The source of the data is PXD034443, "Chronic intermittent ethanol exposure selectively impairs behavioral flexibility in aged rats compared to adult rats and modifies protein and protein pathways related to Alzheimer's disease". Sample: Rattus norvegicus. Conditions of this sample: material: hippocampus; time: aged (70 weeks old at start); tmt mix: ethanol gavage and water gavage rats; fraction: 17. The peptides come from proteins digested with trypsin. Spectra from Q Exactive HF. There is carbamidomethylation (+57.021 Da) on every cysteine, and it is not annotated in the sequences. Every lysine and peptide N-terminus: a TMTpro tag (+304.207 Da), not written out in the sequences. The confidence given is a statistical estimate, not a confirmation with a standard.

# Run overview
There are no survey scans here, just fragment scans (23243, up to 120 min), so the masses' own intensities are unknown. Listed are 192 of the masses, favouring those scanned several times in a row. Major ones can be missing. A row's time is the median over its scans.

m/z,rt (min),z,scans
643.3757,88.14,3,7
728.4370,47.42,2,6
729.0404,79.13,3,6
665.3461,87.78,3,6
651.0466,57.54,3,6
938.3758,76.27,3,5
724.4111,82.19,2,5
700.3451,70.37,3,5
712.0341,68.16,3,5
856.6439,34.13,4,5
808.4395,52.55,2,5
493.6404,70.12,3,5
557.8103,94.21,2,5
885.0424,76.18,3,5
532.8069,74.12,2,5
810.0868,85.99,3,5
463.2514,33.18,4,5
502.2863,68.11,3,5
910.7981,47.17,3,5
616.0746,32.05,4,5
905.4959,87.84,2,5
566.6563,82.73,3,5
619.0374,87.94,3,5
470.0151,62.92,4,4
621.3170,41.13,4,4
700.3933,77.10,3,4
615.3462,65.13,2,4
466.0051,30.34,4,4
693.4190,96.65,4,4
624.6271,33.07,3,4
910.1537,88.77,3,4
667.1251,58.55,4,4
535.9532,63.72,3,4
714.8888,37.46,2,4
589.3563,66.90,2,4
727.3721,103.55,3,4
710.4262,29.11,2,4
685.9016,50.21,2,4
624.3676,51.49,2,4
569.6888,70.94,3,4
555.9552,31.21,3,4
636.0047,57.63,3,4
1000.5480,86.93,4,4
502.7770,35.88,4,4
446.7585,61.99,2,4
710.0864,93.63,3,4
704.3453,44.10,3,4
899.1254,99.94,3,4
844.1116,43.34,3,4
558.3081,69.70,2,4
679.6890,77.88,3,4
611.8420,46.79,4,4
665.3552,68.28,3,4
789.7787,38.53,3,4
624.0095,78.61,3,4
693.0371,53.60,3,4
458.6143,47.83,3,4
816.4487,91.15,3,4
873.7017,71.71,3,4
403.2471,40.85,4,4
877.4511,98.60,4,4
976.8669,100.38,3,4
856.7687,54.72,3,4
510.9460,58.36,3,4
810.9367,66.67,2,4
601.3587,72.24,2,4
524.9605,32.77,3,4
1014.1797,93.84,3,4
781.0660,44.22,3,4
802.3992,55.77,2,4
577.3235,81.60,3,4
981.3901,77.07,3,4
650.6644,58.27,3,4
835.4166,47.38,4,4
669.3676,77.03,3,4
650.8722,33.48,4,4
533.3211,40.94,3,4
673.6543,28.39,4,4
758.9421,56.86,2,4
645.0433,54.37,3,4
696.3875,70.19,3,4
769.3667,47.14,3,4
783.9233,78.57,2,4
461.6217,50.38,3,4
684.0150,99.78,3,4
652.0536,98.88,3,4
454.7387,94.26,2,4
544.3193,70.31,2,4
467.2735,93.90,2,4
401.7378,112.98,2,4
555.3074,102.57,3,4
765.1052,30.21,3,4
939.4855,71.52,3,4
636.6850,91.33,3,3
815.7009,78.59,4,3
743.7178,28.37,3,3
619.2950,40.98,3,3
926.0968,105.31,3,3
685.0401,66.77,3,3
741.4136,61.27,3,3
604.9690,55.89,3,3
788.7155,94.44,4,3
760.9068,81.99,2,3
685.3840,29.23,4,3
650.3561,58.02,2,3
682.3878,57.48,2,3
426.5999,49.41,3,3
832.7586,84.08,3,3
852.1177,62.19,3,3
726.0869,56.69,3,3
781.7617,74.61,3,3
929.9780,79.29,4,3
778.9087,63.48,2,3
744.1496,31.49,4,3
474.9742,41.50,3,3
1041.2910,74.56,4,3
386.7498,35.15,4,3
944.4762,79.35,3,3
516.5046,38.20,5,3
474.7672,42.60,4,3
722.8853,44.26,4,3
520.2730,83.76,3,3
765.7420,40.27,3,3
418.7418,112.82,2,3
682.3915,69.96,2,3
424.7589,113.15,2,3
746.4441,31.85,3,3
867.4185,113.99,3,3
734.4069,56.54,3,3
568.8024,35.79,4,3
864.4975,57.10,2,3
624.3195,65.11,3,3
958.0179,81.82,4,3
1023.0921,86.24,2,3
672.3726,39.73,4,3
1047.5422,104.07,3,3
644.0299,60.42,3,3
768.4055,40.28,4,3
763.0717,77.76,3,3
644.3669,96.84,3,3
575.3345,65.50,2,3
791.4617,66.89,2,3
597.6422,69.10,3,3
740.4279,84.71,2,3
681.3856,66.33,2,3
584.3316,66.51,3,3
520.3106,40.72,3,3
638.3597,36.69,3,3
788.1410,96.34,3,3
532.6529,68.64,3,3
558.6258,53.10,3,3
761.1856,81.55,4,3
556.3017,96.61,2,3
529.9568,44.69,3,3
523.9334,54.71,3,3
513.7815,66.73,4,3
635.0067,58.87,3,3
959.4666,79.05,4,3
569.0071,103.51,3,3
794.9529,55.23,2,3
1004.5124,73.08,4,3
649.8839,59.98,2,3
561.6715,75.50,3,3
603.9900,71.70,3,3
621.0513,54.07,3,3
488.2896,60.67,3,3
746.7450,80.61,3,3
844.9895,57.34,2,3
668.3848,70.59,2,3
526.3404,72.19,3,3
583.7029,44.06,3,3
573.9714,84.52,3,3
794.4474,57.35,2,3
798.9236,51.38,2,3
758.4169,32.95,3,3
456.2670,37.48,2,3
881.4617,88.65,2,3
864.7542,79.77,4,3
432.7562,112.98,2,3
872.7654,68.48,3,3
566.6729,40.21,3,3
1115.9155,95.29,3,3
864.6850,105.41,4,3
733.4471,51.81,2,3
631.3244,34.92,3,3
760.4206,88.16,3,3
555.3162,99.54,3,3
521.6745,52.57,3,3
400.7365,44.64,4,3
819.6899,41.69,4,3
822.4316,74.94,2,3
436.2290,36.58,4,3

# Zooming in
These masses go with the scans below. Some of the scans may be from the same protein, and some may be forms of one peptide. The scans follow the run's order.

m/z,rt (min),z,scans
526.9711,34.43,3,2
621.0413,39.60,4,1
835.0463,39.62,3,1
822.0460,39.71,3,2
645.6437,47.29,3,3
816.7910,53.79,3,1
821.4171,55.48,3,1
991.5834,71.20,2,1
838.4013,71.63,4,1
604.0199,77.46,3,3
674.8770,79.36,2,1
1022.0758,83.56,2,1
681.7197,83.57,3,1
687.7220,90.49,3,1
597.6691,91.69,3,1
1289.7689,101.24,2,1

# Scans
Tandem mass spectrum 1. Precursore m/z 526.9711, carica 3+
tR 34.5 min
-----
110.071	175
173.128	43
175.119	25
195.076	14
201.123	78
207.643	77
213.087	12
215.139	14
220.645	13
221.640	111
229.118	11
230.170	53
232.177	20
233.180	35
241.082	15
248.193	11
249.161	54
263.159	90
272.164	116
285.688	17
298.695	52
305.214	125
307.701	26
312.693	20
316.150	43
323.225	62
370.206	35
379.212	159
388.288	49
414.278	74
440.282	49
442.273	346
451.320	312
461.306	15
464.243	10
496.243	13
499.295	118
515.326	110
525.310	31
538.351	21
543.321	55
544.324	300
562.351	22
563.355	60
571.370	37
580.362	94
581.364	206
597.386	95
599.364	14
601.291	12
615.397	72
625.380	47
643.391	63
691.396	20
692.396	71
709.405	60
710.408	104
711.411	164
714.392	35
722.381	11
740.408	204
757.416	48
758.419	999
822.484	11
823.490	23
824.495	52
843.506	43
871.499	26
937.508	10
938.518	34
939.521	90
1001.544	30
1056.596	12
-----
Ion assignments: 451.320 y1 +K, 580.362 y2 +E, 709.405 y3 +E, 822.484 y4 +I, 937.508 y5 +D, 442.273 b1 +H, 221.640 b1++, 543.321 b2 +T, 272.164 b2++, 757.416 b4 +VD, 379.212 b4++, 562.351 y2-H2O, 691.396 y3-H2O, 525.310 b2-H2O, 263.159 b2-H2O++, 312.693 b3-H2O++, 370.206 b4-H2O++, 414.278 a1, 515.326 a2, 316.150 internal TVD, 110.071 imm H, 305.214 whole tag
Hits:
  HTVDIEEK	very strong, 99%
Protein: Septin-5 (Septin5, Q9JJM9)

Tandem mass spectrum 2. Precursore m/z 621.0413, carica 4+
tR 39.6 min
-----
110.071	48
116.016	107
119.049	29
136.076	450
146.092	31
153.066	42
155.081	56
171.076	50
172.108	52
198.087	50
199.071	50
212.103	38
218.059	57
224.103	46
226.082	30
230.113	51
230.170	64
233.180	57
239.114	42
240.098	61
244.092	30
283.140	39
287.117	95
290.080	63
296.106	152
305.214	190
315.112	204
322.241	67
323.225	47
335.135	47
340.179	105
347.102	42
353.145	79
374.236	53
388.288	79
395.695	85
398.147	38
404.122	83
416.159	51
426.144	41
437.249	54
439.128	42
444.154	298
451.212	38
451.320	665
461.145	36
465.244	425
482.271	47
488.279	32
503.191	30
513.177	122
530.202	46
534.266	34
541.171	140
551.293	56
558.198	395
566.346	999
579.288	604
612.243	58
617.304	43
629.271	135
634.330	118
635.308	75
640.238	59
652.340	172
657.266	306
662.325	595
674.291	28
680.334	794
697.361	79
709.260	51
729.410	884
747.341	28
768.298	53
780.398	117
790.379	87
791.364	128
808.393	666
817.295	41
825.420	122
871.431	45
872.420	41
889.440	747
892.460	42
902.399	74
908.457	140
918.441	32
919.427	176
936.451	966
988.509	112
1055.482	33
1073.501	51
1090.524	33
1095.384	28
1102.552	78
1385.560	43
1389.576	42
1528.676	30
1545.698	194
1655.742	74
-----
Ion assignments: 451.320 y1 +K, 566.346 y2 +D, 729.410 y3 +Y, 889.440 y4 +C, 988.509 y5 +V, 1102.552 y6 +N, 1545.698 y10, 451.212 y12++++ +QQ, 465.244 b1 +C, 579.288 b2 +N, 680.334 b3 +T, 808.393 b4 +Q, 936.451 b5 +Q, 1090.524 b7 +PG, 871.431 y4-H2O, 872.420 y4-NH3, 1528.676 y10-NH3, 1655.742 y11-H2O, 662.325 b3-H2O, 790.379 b4-H2O, 791.364 b4-NH3, 918.441 b5-H2O, 919.427 b5-NH3, 1073.501 b7-NH3, 437.249 a1, 551.293 a2, 652.340 a3, 780.398 a4, 908.457 a5, 155.081 internal PG, 212.103 internal TQ-H2O, 218.059 internal GC, 226.082 internal EN-H2O, 230.113 internal TQ, 244.092 internal EN, 283.140 internal QPG, 290.080 internal CE, 315.112 internal PGC, 347.102 internal GCE, 404.122 internal CEN, 439.128 internal CYD, 444.154 internal PGCE, 461.145 internal GCEN, 503.191 internal CENV, 558.198 internal PGCEN, 657.266 internal PGCENV, 136.076 imm Y, 305.214 whole tag
Hits:
  CNTQQPGCENVCYDK	very strong, 99%
Protein: Gap junction alpha-1 protein (Gja1, P08050)

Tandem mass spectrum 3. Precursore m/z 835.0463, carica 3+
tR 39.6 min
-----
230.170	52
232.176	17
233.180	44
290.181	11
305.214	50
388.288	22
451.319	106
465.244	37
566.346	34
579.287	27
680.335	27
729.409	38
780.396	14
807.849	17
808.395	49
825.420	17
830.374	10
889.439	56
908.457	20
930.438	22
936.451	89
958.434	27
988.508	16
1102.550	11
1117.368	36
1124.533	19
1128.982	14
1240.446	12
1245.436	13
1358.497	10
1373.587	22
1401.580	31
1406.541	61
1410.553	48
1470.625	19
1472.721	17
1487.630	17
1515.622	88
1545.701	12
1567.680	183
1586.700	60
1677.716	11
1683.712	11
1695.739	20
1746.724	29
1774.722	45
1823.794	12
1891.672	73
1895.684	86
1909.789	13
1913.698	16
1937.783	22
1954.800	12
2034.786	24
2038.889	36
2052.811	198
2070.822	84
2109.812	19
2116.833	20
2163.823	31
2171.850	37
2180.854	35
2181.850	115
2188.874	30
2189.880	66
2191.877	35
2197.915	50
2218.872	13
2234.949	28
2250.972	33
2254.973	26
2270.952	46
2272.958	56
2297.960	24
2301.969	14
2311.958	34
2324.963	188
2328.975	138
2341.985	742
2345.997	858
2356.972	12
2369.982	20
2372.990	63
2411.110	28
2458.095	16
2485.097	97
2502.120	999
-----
Compared with scan 2, the neutral mass is about 21.98 Da heavier. The peaks in common include that scan's b4, b5, y1, y2, y3, y4, y5 and y6. Moved by the same mass: scan 2's y10 to 1567.680.
Ion assignments: 451.319 y1 +K, 566.346 y2 +D, 729.409 y3 +Y, 889.439 y4 +C, 988.508 y5 +V, 1102.550 y6 +N, 1470.625 y9 +GCE(+21.98), 1567.680 y10 +P, 1695.739 y11 +Q, 1823.794 y12 +Q, 2038.889 y14 +NT, 465.244 b1 +C, 579.287 b2 +N, 680.335 b3 +T, 808.395 b4 +Q, 936.451 b5 +Q, 1401.580 b9, 1515.622 b10 +N, 1774.722 b12 +VC, 1937.783 b13 +Y, 2052.811 b14 +D, 1677.716 y11-H2O, 2034.786 b14-H2O, 780.396 a4, 908.457 a5, 1373.587 a9, 1487.630 a10, 1746.724 a12, 1909.789 a13, 305.214 whole tag
Hits:
  CNTQQPGCENVCYDK plus a sodium ion in place of a proton (+21.982 Da), site not determined	strong, 90%
Protein: Gap junction alpha-1 protein (Gja1, P08050)

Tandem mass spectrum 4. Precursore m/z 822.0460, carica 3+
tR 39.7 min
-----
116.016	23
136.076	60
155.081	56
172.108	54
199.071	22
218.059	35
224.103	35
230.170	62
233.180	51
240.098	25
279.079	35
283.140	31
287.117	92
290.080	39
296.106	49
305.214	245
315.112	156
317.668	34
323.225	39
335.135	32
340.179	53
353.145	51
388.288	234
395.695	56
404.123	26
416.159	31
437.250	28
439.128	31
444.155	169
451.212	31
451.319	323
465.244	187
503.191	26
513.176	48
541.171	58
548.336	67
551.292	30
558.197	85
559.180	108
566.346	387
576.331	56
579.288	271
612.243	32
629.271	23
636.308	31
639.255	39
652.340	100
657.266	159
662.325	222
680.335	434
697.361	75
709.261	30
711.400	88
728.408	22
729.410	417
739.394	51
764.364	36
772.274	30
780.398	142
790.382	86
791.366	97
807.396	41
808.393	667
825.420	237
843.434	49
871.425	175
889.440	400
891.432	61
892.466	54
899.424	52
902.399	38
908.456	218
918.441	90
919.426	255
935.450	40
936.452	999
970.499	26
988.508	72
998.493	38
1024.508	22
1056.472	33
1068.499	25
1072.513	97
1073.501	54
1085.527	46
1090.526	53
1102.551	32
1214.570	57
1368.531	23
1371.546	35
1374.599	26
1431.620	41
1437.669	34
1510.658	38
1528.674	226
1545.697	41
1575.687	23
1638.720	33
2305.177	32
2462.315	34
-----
Relative to scan 2, the neutral mass is about 17.02 Da lighter. The peaks in common include that scan's b4, b5, b7, y1, y2, y3, y4 and y5. Shifted by that mass: that scan's y6 to 1085.527, y10 to 1528.674.
Ion assignments: 451.319 y1 +K, 566.346 y2 +D, 729.410 y3 +Y, 889.440 y4 +C, 988.508 y5 +V, 1085.527 y6 +N(-17.03), 1214.570 y7 +E, 1374.599 y8 +C, 1431.620 y9 +G, 1528.674 y10 +P, 465.244 b1 +C, 579.288 b2 +N, 680.335 b3 +T, 808.393 b4 +Q, 936.452 b5 +Q, 1090.526 b7 +PG, 1575.687 b11, 548.336 y2-H2O, 711.400 y3-H2O, 871.425 y4-H2O, 970.499 y5-H2O, 1068.499 y6-NH3, 1510.658 y10-H2O, 1638.720 y11-H2O, 662.325 b3-H2O, 790.382 b4-H2O, 791.366 b4-NH3, 918.441 b5-H2O, 919.426 b5-NH3, 1072.513 b7-H2O, 1073.501 b7-NH3, 437.250 a1, 551.292 a2, 652.340 a3, 780.398 a4, 908.456 a5, 155.081 internal PG, 218.059 internal GC, 283.140 internal QPG, 290.080 internal CE, 315.112 internal PGC, 439.128 internal CYD, 444.155 internal PGCE, 541.171 internal PGCEN(-17.03), 136.076 imm Y, 305.214 whole tag
Hits:
  CNTQQPGCEN(-17.03)VCYDK	moderate, 75%
Protein: Gap junction alpha-1 protein (Gja1, P08050), if the peptide is right

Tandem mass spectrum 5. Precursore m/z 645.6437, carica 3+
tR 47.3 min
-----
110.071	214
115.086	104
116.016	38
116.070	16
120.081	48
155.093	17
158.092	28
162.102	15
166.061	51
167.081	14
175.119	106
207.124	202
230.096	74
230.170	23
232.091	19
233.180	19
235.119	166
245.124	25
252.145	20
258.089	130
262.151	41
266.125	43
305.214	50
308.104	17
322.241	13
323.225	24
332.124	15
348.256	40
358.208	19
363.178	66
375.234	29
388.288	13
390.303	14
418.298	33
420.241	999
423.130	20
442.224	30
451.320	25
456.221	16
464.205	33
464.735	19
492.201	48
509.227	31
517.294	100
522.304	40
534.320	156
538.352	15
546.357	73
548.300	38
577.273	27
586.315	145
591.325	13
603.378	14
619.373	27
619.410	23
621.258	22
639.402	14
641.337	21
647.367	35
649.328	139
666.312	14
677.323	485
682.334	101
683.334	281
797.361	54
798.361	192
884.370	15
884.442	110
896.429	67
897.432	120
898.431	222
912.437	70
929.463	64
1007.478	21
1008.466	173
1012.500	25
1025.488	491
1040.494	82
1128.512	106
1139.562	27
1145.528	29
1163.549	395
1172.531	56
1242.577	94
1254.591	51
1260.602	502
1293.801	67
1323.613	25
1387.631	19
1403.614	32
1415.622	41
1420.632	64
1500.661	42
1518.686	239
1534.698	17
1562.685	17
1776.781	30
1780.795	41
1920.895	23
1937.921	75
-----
Ion assignments: 175.119 y1 +R, 262.151 y2 +S, 375.234 y3 +L, 522.304 y4 +F, 682.334 y5 +C, 797.361 y6 +D, 896.429 y7 +V, 420.241 b1 +D, 517.294 b2 +P, 677.323 b3 +C, 456.221 b5++ +PH, 158.092 y1-NH3, 245.124 y2-NH3, 358.208 y3-NH3, 649.328 a3, 363.178 internal PHQ, 423.130 internal DCF, 492.201 internal PCPH, 577.273 internal PHQVD, 110.071 imm H, 120.081 imm F, 305.214 whole tag
Hits:
  DPCPHQVDCFLSR	very strong, 99%
Protein: Gap junction alpha-1 protein (Gja1, P08050)

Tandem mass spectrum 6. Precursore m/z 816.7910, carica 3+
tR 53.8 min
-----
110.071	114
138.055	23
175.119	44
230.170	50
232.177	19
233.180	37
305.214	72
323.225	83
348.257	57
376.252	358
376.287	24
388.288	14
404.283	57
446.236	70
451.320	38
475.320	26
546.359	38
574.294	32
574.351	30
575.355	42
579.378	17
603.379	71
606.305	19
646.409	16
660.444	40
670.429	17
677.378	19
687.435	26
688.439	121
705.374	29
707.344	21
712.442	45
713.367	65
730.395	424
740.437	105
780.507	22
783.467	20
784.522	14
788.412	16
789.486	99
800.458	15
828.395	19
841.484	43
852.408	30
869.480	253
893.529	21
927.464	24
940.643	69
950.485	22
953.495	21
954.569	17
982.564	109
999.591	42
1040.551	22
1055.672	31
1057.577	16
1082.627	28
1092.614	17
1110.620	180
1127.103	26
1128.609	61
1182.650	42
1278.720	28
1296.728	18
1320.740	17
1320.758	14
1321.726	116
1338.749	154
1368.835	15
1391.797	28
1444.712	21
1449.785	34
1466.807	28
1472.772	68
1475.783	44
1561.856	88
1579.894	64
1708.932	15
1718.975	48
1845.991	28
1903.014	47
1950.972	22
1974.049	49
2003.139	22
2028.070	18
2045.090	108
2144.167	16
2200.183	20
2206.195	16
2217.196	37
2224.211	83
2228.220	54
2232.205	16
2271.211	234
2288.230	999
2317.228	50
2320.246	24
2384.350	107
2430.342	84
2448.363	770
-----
Ion assignments: 175.119 y1 +R, 446.236 y4 +PSS, 730.395 y6 +QR, 1057.577 y9 +IVD, 1128.609 y10 +A, 1338.749 y12 +PL, 1466.807 y13 +Q, 1579.894 y14 +L, 1708.932 y15 +E, 1845.991 y16 +H, 1903.014 y17 +G, 1974.049 y18 +A, 2045.090 y19 +A, 404.283 b1 +V, 475.320 b2 +A, 546.359 b3 +A, 603.379 b4 +G, 740.437 b5 +H, 869.480 b6 +E, 982.564 b7 +L, 1110.620 b8 +Q, 1320.758 b10 +PL, 1391.797 b11 +A, 1718.975 b14 +IVD, 2003.139 b16 +QR, 713.367 y6-NH3, 828.395 y7-NH3, 927.464 y8-NH3, 1040.551 y9-NH3, 1320.740 y12-H2O, 1321.726 y12-NH3, 1449.785 y13-NH3, 2028.070 y19-NH3, 1092.614 b8-H2O, 376.287 a1, 712.442 a5, 841.484 a6, 954.569 a7, 1082.627 a8, 2448.363 prec, 110.071 imm H, 305.214 whole tag
Hits:
  VAAGHELQPLAIVDQRPSSR	very strong, 99%
Protein: Gap junction alpha-1 protein (Gja1, P08050)

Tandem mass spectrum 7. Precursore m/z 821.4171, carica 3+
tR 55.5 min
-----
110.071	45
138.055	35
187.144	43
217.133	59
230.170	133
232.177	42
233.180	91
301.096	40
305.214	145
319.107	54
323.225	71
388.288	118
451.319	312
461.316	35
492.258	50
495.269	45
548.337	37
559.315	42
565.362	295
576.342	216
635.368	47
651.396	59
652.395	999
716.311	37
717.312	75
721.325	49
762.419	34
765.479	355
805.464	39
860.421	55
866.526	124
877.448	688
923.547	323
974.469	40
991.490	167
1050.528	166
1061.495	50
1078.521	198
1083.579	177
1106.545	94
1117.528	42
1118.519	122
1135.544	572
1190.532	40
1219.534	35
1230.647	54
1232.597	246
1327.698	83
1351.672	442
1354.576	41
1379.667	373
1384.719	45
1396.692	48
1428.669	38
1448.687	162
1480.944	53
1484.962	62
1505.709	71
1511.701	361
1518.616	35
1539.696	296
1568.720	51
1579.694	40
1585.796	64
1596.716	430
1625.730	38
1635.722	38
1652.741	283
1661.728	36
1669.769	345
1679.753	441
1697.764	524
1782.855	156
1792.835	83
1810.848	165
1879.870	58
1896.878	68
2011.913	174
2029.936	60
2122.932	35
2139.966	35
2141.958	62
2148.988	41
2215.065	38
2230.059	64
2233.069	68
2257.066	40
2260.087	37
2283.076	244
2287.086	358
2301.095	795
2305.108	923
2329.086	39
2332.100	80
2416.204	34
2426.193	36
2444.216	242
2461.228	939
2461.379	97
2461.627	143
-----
Ion assignments: 451.319 y1 +K, 565.362 y2 +N, 652.395 y3 +S, 765.479 y4 +I, 866.526 y5 +T, 923.547 y6 +G, 1083.579 y7 +C, 1230.647 y8 +F, 1327.698 y9 +P, 1384.719 y10 +G, 1585.796 y12 +NS, 461.316 b1 +R, 576.342 b2 +D, 762.419 b3 +W, 877.448 b4 +D, 991.490 b5 +N, 1078.521 b6 +S, 1135.544 b7 +G, 1232.597 b8 +P, 1379.667 b9 +F, 1539.696 b10 +C, 1596.716 b11 +G, 1697.764 b12 +T, 1810.848 b13 +I, 2011.913 b15 +SN, 635.368 y3-NH3, 559.315 b2-NH3, 860.421 b4-NH3, 974.469 b5-NH3, 1061.495 b6-NH3, 1117.528 b7-H2O, 1118.519 b7-NH3, 1579.694 b11-NH3, 1679.753 b12-H2O, 1792.835 b13-H2O, 1879.870 b14-H2O, 1050.528 a6, 1351.672 a9, 1511.701 a10, 1568.720 a11, 1669.769 a12, 1782.855 a13, 301.096 internal CGT-H2O, 319.107 internal CGT, 305.214 whole tag
Hits:
  RDWDNSGPFCGTISNK	very strong, 99%
Protein: Protein associated with LIN7 2, MAGUK p55 family member (Pals2, B5DFE0)

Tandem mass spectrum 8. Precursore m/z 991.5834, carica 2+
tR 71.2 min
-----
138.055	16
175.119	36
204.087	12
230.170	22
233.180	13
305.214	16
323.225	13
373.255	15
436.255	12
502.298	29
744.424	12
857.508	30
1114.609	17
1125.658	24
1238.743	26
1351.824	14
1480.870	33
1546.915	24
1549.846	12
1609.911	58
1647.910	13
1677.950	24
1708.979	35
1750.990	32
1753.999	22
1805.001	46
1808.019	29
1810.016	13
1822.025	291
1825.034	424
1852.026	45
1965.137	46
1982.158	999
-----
Ion assignments: 175.119 y1 +R, 373.255 y3 +VV, 502.298 y4 +E, 744.424 y6 +LE, 857.508 y7 +I, 1114.609 y9 +QE, 1546.915 y10 +K, 436.255 b1 +M, 1125.658 b4 +KQE, 1238.743 b5 +I, 1351.824 b6 +L, 1480.870 b7 +E, 1609.911 b8 +E, 1708.979 b9 +V, 1982.158 prec, 305.214 whole tag
Hits:
  MKQEILEEVVR	very strong, 99%
Protein: Ena/VASP-like protein (Evl, O08719)

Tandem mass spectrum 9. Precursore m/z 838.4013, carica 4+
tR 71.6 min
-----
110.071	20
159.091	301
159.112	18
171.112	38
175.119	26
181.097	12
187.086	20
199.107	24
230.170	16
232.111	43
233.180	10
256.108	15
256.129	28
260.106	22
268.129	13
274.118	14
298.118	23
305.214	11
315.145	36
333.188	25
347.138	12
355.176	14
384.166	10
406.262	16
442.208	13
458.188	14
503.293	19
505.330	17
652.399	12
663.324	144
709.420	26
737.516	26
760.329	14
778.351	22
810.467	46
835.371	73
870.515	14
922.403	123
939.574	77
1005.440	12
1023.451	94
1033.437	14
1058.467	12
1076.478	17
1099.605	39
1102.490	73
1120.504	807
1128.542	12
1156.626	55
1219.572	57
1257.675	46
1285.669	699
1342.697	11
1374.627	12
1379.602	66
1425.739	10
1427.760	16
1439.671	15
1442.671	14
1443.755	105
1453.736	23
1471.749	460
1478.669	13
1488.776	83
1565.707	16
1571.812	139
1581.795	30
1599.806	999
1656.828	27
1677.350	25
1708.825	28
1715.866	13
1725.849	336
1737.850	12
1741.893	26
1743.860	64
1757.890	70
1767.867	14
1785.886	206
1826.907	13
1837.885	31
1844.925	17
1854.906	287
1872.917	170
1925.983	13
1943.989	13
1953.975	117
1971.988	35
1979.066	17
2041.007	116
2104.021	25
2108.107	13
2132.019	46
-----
Ion assignments: 175.119 y1 +R, 333.188 y3 +GT, 503.293 y5 +GL, 663.324 y6 +C, 778.351 y7 +D, 835.371 y8 +G, 922.403 y9 +S, 1023.451 y10 +T, 1120.504 y11 +P, 1219.572 y12 +V, 1379.602 y13 +C, 1478.669 y14 +V, 1565.707 y15 +S, 737.516 b1 +K, 939.574 b3 +SD, 1099.605 b4 +C, 1156.626 b5 +G, 1285.669 b6 +E, 1471.749 b7 +W, 1599.806 b8 +Q, 1785.886 b9 +W, 1872.917 b10 +S, 1971.988 b11 +V, 2132.019 b12 +C, 1005.440 y10-H2O, 1102.490 y11-H2O, 1453.736 b7-H2O, 1581.795 b8-H2O, 1767.867 b9-H2O, 1854.906 b10-H2O, 1953.975 b11-H2O, 1257.675 a6, 1443.755 a7, 1571.812 a8, 1757.890 a9, 1844.925 a10, 1943.989 a11, 2104.021 a12, 171.112 internal GL, 181.097 internal PT-H2O, 199.107 internal PT, 232.111 internal VC-CO, 256.108 internal WS-H2O, 260.106 internal VC, 274.118 internal WS, 315.145 internal WQ, 347.138 internal SVC, 458.188 internal PTSGD, 159.091 imm W, 305.214 whole tag
Hits:
  KSDCGEWQWSVCVPTSGDCGLGTR	very strong, 99%
Protein: Pleiotrophin (Ptn, P63090)

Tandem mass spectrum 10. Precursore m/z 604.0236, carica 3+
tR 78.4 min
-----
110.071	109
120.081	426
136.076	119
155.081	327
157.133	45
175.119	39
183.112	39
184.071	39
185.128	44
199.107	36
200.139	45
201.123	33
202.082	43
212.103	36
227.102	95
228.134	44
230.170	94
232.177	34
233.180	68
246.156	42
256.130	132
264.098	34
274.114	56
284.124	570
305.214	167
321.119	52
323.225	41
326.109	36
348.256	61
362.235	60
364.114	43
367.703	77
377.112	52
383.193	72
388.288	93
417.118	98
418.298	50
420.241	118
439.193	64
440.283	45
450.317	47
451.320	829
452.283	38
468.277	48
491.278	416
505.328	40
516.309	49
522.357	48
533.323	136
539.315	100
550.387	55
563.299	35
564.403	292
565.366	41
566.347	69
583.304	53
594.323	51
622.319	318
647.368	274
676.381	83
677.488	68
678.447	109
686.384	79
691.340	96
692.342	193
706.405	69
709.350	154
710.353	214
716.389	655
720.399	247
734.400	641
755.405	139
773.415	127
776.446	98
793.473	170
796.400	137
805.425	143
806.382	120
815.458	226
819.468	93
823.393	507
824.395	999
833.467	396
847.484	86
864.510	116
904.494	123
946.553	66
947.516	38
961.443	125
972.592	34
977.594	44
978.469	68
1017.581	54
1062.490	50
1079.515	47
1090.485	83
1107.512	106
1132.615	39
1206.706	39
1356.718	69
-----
Ion assignments: 451.320 y1 +K, 564.403 y2 +L, 678.447 y3 +N, 793.473 y4 +D, 864.510 y5 +A, 977.594 y6 +L, 420.241 b1 +D, 533.323 b2 +L, 647.368 b3 +N, 734.400 b4 +S, 833.467 b5 +V, 946.553 b6 +L, 1017.581 b7 +A, 1132.615 b8 +D, 776.446 y4-NH3, 847.484 y5-NH3, 716.389 b4-H2O, 815.458 b5-H2O, 505.328 a2, 706.405 a4, 305.214 whole tag
Hits:
  DLNSVLADNLK	very strong, 99%
Protein: VWFA and cache domain-containing protein 1 (Cachd1, A0A8I6A388)

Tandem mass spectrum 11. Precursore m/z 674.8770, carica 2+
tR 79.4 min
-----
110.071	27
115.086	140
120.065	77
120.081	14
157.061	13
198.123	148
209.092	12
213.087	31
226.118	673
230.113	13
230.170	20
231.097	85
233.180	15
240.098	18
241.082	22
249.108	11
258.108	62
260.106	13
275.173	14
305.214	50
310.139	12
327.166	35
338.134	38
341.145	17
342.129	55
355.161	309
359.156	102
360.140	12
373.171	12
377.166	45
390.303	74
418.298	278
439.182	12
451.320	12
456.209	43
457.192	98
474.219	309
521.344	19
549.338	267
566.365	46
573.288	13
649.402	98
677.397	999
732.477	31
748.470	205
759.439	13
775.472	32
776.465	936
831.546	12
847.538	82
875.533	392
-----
Ion assignments: 120.065 y1 +T, 249.108 y2 +E, 377.166 y3 +Q, 474.219 y4 +P, 573.288 y5 +V, 418.298 b1 +L, 549.338 b2 +M, 677.397 b3 +Q, 776.465 b4 +V, 875.533 b5 +V, 231.097 y2-H2O, 359.156 y3-H2O, 360.140 y3-NH3, 456.209 y4-H2O, 457.192 y4-NH3, 759.439 b4-NH3, 390.303 a1, 521.344 a2, 649.402 a3, 748.470 a4, 847.538 a5, 198.123 internal PQ-CO, 226.118 internal PQ, 230.113 internal QE-CO, 240.098 internal QE-H2O, 258.108 internal QE, 260.106 internal MQ, 355.161 internal PQE, 305.214 whole tag
Hits:
  LMQVVPQET	very strong, 99%
Protein: Large neutral amino acids transporter small subunit 1 (Slc7a5, Q63016)

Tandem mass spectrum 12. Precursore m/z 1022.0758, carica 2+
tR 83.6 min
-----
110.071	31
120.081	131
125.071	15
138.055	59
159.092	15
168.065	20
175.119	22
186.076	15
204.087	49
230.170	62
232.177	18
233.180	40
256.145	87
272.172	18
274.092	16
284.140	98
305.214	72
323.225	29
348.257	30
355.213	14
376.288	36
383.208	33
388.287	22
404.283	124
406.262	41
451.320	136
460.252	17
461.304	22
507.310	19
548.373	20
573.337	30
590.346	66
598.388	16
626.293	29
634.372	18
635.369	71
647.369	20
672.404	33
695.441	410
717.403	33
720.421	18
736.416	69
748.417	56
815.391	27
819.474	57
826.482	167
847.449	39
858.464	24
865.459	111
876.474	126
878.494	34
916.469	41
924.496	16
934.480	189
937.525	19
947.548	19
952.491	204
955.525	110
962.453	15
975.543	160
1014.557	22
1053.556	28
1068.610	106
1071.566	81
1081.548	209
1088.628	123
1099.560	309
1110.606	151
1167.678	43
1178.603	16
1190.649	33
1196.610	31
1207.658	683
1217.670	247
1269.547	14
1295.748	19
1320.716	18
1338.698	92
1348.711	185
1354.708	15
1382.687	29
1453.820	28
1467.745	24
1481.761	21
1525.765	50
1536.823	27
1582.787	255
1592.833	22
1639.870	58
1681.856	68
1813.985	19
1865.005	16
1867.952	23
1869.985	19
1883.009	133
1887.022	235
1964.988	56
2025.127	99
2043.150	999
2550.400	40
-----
Ion assignments: 451.320 y1 +K, 598.388 y2 +F, 695.441 y3 +P, 826.482 y4 +M, 955.525 y5 +E, 1068.610 y6 +L, 1167.678 y7 +V, 1295.748 y8 +Q, 1639.870 y12, 404.283 b1 +V, 461.304 b2 +G, 590.346 b3 +E, 647.369 b4 +G, 748.417 b5 +T, 876.474 b6 +Q, 975.543 b7 +V, 1088.628 b8 +L, 1217.670 b9 +E, 1348.711 b10 +M, 1592.833 b12 +PF, 858.464 b6-H2O, 376.288 a1, 720.421 a5, 947.548 a7, 1320.716 a10, 2043.150 prec, 120.081 imm F, 305.214 whole tag
Hits:
  VGEGTQVLEMPFK	very strong, 99%
Protein: Ac2-248 (Serpinc1, Q7TPI9)

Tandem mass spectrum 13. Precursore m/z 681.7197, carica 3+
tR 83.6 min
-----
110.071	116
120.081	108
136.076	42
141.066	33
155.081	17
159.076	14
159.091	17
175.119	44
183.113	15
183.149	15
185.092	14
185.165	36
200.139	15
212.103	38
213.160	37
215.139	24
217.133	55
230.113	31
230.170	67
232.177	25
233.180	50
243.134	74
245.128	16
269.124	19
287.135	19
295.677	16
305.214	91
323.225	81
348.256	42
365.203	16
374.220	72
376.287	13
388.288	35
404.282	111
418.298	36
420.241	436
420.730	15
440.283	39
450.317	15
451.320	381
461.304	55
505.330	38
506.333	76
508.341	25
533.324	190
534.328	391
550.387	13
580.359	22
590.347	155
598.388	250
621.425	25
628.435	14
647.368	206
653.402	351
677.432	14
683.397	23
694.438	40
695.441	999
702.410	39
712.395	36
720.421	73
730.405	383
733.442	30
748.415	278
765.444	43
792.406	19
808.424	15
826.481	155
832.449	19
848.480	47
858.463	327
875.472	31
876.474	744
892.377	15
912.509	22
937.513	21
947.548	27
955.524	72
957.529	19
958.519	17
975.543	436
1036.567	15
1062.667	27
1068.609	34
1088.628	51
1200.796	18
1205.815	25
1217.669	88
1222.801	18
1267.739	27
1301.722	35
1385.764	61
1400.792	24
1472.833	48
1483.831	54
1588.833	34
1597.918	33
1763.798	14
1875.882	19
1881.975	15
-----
The same neutral mass as scan 12, in a different charge state and at about the same time. Recurring here: that scan's b8, b9, y1, y2, y3, y4, y5 and y6.
Ion assignments: 451.320 y1 +K, 598.388 y2 +F, 695.441 y3 +P, 826.481 y4 +M, 955.524 y5 +E, 1068.609 y6 +L, 404.282 b1 +V, 461.304 b2 +G, 590.347 b3 +E, 647.368 b4 +G, 748.415 b5 +T, 876.474 b6 +Q, 975.543 b7 +V, 1088.628 b8 +L, 1217.669 b9 +E, 677.432 y3-H2O, 937.513 y5-H2O, 730.405 b5-H2O, 858.463 b6-H2O, 957.529 b7-H2O, 958.519 b7-NH3, 376.287 a1, 720.421 a5, 848.480 a6, 947.548 a7, 141.066 internal GT-H2O, 159.076 internal GT, 185.165 internal VL-CO, 212.103 internal TQ-H2O, 213.160 internal VL, 215.139 internal LE-CO, 217.133 internal PF-CO, 230.113 internal TQ, 243.134 internal LE, 245.128 internal PF, 269.124 internal GTQ-H2O, 287.135 internal GTQ, 120.081 imm F, 305.214 whole tag
Hits:
  VGEGTQVLEMPFK	very strong, 99%
Protein: Ac2-248 (Serpinc1, Q7TPI9)

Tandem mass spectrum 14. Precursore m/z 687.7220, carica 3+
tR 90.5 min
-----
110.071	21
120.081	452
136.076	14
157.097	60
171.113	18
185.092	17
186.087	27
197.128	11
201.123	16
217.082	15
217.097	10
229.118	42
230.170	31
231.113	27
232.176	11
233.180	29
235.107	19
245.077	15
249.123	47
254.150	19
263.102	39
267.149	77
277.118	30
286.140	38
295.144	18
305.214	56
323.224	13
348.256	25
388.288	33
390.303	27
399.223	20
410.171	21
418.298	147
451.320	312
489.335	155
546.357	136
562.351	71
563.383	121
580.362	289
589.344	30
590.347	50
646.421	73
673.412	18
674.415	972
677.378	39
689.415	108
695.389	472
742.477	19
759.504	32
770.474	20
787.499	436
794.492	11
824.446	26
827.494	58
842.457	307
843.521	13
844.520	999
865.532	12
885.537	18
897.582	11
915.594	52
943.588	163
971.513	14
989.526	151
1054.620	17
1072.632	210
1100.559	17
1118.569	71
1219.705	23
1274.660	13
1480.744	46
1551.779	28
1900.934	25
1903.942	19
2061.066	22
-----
Ion assignments: 451.320 y1 +K, 580.362 y2 +E, 695.389 y3 +D, 842.457 y4 +F, 989.526 y5 +F, 1118.569 y6 +E, 1274.660 y8 +GV, 418.298 b1 +L, 489.335 b2 +A, 546.357 b3 +G, 674.415 b4 +Q, 787.499 b5 +L, 844.520 b6 +G, 943.588 b7 +V, 1072.632 b8 +E, 1219.705 b9 +F, 562.351 y2-H2O, 677.378 y3-H2O, 824.446 y4-H2O, 971.513 y5-H2O, 1100.559 y6-H2O, 770.474 b5-NH3, 827.494 b6-NH3, 1054.620 b8-H2O, 390.303 a1, 646.421 a4, 759.504 a5, 915.594 a7, 157.097 internal GV, 171.113 internal LG, 186.087 internal GQ, 201.123 internal VE-CO, 217.082 internal DE-CO, 229.118 internal VE, 235.107 internal FD-CO, 245.077 internal DE, 249.123 internal EF-CO, 263.102 internal FD, 267.149 internal FF-CO, 277.118 internal EF, 286.140 internal GVE, 295.144 internal FF, 399.223 internal LGVE, 410.171 internal FFD, 120.081 imm F, 305.214 whole tag
Hits:
  LAGQLGVEFFDEK	very strong, 99%
Protein: Protein phosphatase 2 scaffold subunit A alpha (Ppp2r1a, A0ABK0LN53)

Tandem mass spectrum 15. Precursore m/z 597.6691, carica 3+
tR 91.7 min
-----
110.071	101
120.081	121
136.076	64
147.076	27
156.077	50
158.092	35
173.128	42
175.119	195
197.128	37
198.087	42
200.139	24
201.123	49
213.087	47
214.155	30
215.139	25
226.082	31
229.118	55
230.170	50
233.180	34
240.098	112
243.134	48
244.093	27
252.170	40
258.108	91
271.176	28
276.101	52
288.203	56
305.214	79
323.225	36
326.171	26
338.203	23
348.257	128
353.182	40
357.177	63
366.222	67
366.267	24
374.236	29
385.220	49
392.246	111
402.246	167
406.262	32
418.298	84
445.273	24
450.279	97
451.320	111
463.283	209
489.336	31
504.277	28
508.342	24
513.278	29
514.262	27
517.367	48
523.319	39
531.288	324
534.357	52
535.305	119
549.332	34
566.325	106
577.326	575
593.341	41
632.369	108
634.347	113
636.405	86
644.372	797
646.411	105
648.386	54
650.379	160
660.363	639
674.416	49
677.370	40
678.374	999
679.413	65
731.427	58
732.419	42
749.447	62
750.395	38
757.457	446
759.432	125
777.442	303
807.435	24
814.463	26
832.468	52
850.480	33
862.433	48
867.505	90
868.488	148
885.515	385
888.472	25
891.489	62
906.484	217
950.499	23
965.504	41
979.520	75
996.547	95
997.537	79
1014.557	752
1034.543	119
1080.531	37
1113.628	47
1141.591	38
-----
Ion assignments: 175.119 y1 +R, 288.203 y2 +L, 402.246 y3 +N, 531.288 y4 +E, 644.372 y5 +L, 757.457 y6 +I, 885.515 y7 +Q, 1014.557 y8 +E, 1113.628 y9 +V, 392.246 b1 +S, 463.283 b2 +A, 577.326 b3 +N, 678.374 b4 +T, 777.442 b5 +V, 906.484 b6 +E, 1034.543 b7 +Q, 158.092 y1-NH3, 271.176 y2-NH3, 385.220 y3-NH3, 513.278 y4-H2O, 514.262 y4-NH3, 867.505 y7-H2O, 868.488 y7-NH3, 996.547 y8-H2O, 997.537 y8-NH3, 445.273 b2-H2O, 660.363 b4-H2O, 759.432 b5-H2O, 888.472 b6-H2O, 549.332 a3, 650.379 a4, 749.447 a5, 173.128 internal TV-CO, 201.123 internal TV, 215.139 internal LE-CO, 226.082 internal EN-H2O, 229.118 internal VE, 240.098 internal EQ-H2O, 243.134 internal LE, 244.093 internal EN, 258.108 internal EQ, 357.177 internal VEQ, 305.214 whole tag
Hits:
  SANTVEQILENLR	very strong, 99%
Protein: 3-hydroxyisobutyryl-CoA hydrolase, mitochondrial (Hibch, Q5XIE6)

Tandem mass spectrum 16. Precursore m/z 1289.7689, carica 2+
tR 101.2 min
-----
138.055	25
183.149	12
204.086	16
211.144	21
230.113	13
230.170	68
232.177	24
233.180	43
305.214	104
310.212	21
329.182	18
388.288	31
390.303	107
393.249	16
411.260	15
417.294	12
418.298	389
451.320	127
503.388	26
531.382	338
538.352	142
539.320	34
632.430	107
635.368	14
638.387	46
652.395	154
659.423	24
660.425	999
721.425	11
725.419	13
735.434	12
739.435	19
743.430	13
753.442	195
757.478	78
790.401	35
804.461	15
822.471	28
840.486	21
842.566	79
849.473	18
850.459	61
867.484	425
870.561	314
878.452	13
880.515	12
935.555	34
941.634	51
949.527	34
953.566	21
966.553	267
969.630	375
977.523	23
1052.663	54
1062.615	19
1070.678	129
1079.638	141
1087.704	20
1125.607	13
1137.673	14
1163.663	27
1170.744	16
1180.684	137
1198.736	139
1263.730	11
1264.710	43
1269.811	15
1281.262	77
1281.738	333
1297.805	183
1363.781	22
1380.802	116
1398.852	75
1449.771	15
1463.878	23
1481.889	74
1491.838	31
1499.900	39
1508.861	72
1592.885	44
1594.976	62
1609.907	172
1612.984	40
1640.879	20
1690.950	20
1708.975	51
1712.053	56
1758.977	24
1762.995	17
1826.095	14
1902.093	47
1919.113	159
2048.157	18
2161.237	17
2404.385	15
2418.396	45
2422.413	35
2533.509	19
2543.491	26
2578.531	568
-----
Ion assignments: 451.320 y1 +K, 538.352 y2 +S, 652.395 y3 +N, 753.442 y4 +T, 867.484 y5 +N, 966.553 y6 +V, 1079.638 y7 +L, 1180.684 y8 +T, 1281.738 y9 +T, 1380.802 y10 +V, 1508.861 y11 +Q, 1609.907 y12 +T, 1708.975 y13 +V, 1919.113 y15 +PL, 2048.157 y16 +E, 2161.237 y17 +L, 418.298 b1 +L, 531.382 b2 +L, 660.425 b3 +E, 757.478 b4 +P, 870.561 b5 +L, 969.630 b6 +V, 1070.678 b7 +T, 1198.736 b8 +Q, 1297.805 b9 +V, 1398.852 b10 +T, 1499.900 b11 +T, 1612.984 b12 +L, 1712.053 b13 +V, 1826.095 b14 +N, 635.368 y3-NH3, 735.434 y4-H2O, 849.473 y5-H2O, 850.459 y5-NH3, 949.527 y6-NH3, 1062.615 y7-NH3, 1163.663 y8-NH3, 1263.730 y9-H2O, 1264.710 y9-NH3, 1363.781 y10-NH3, 1491.838 y11-NH3, 1592.885 y12-NH3, 1690.950 y13-H2O, 1902.093 y15-NH3, 1052.663 b7-H2O, 1481.889 b11-H2O, 1594.976 b12-H2O, 390.303 a1, 503.388 a2, 632.430 a3, 842.566 a5, 941.634 a6, 1170.744 a8, 1269.811 a9, 1281.262 prec-NH3++, 2578.531 prec, 183.149 internal PL-CO, 211.144 internal PL, 230.113 internal TQ, 310.212 internal PLV, 329.182 internal VTQ, 411.260 internal PLVT, 539.320 internal PLVTQ, 638.387 internal PLVTQV, 305.214 whole tag
Hits:
  LLEPLVTQVTTLVNTNSK	very strong, 98%
Protein: Catenin alpha-1 (Ctnna1, Q5U302)

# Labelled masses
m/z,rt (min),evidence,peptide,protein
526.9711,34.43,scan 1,HTVDIEEK,Septin5
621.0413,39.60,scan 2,CNTQQPGCENVCYDK,Gja1
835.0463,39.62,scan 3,CNTQQPGCENVCYDK + a sodium ion in place of a proton (+21.982 Da) (site open),Gja1
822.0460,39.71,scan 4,CNTQQPGCEN(-17.03)VCYDK (uncertain),"Gja1, if the peptide is right"
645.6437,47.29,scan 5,DPCPHQVDCFLSR,Gja1
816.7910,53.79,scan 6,VAAGHELQPLAIVDQRPSSR,Gja1
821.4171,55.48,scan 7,RDWDNSGPFCGTISNK,Pals2
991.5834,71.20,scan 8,MKQEILEEVVR,Evl
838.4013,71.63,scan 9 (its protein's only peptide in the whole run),KSDCGEWQWSVCVPTSGDCGLGTR,Ptn (rests on one peptide)
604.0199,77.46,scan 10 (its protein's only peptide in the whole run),DLNSVLADNLK,Cachd1 (rests on one peptide)
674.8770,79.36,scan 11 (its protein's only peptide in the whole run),LMQVVPQET,Slc7a5 (rests on one peptide)
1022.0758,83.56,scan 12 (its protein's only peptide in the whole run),VGEGTQVLEMPFK,Serpinc1 (rests on one peptide)
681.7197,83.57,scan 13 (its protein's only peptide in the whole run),VGEGTQVLEMPFK,Serpinc1 (rests on one peptide)
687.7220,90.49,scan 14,LAGQLGVEFFDEK,Ppp2r1a
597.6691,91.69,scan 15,SANTVEQILENLR,Hibch
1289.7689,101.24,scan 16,LLEPLVTQVTTLVNTNSK,Ctnna1

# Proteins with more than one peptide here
- Scans 2, 3, 5 and 6: 3 peptides of Gap junction alpha-1 protein (Gja1, P08050). These scans cover residues 54-68, 190-202 and 347-366 of its 382 residues. Scan 4 may belong here too.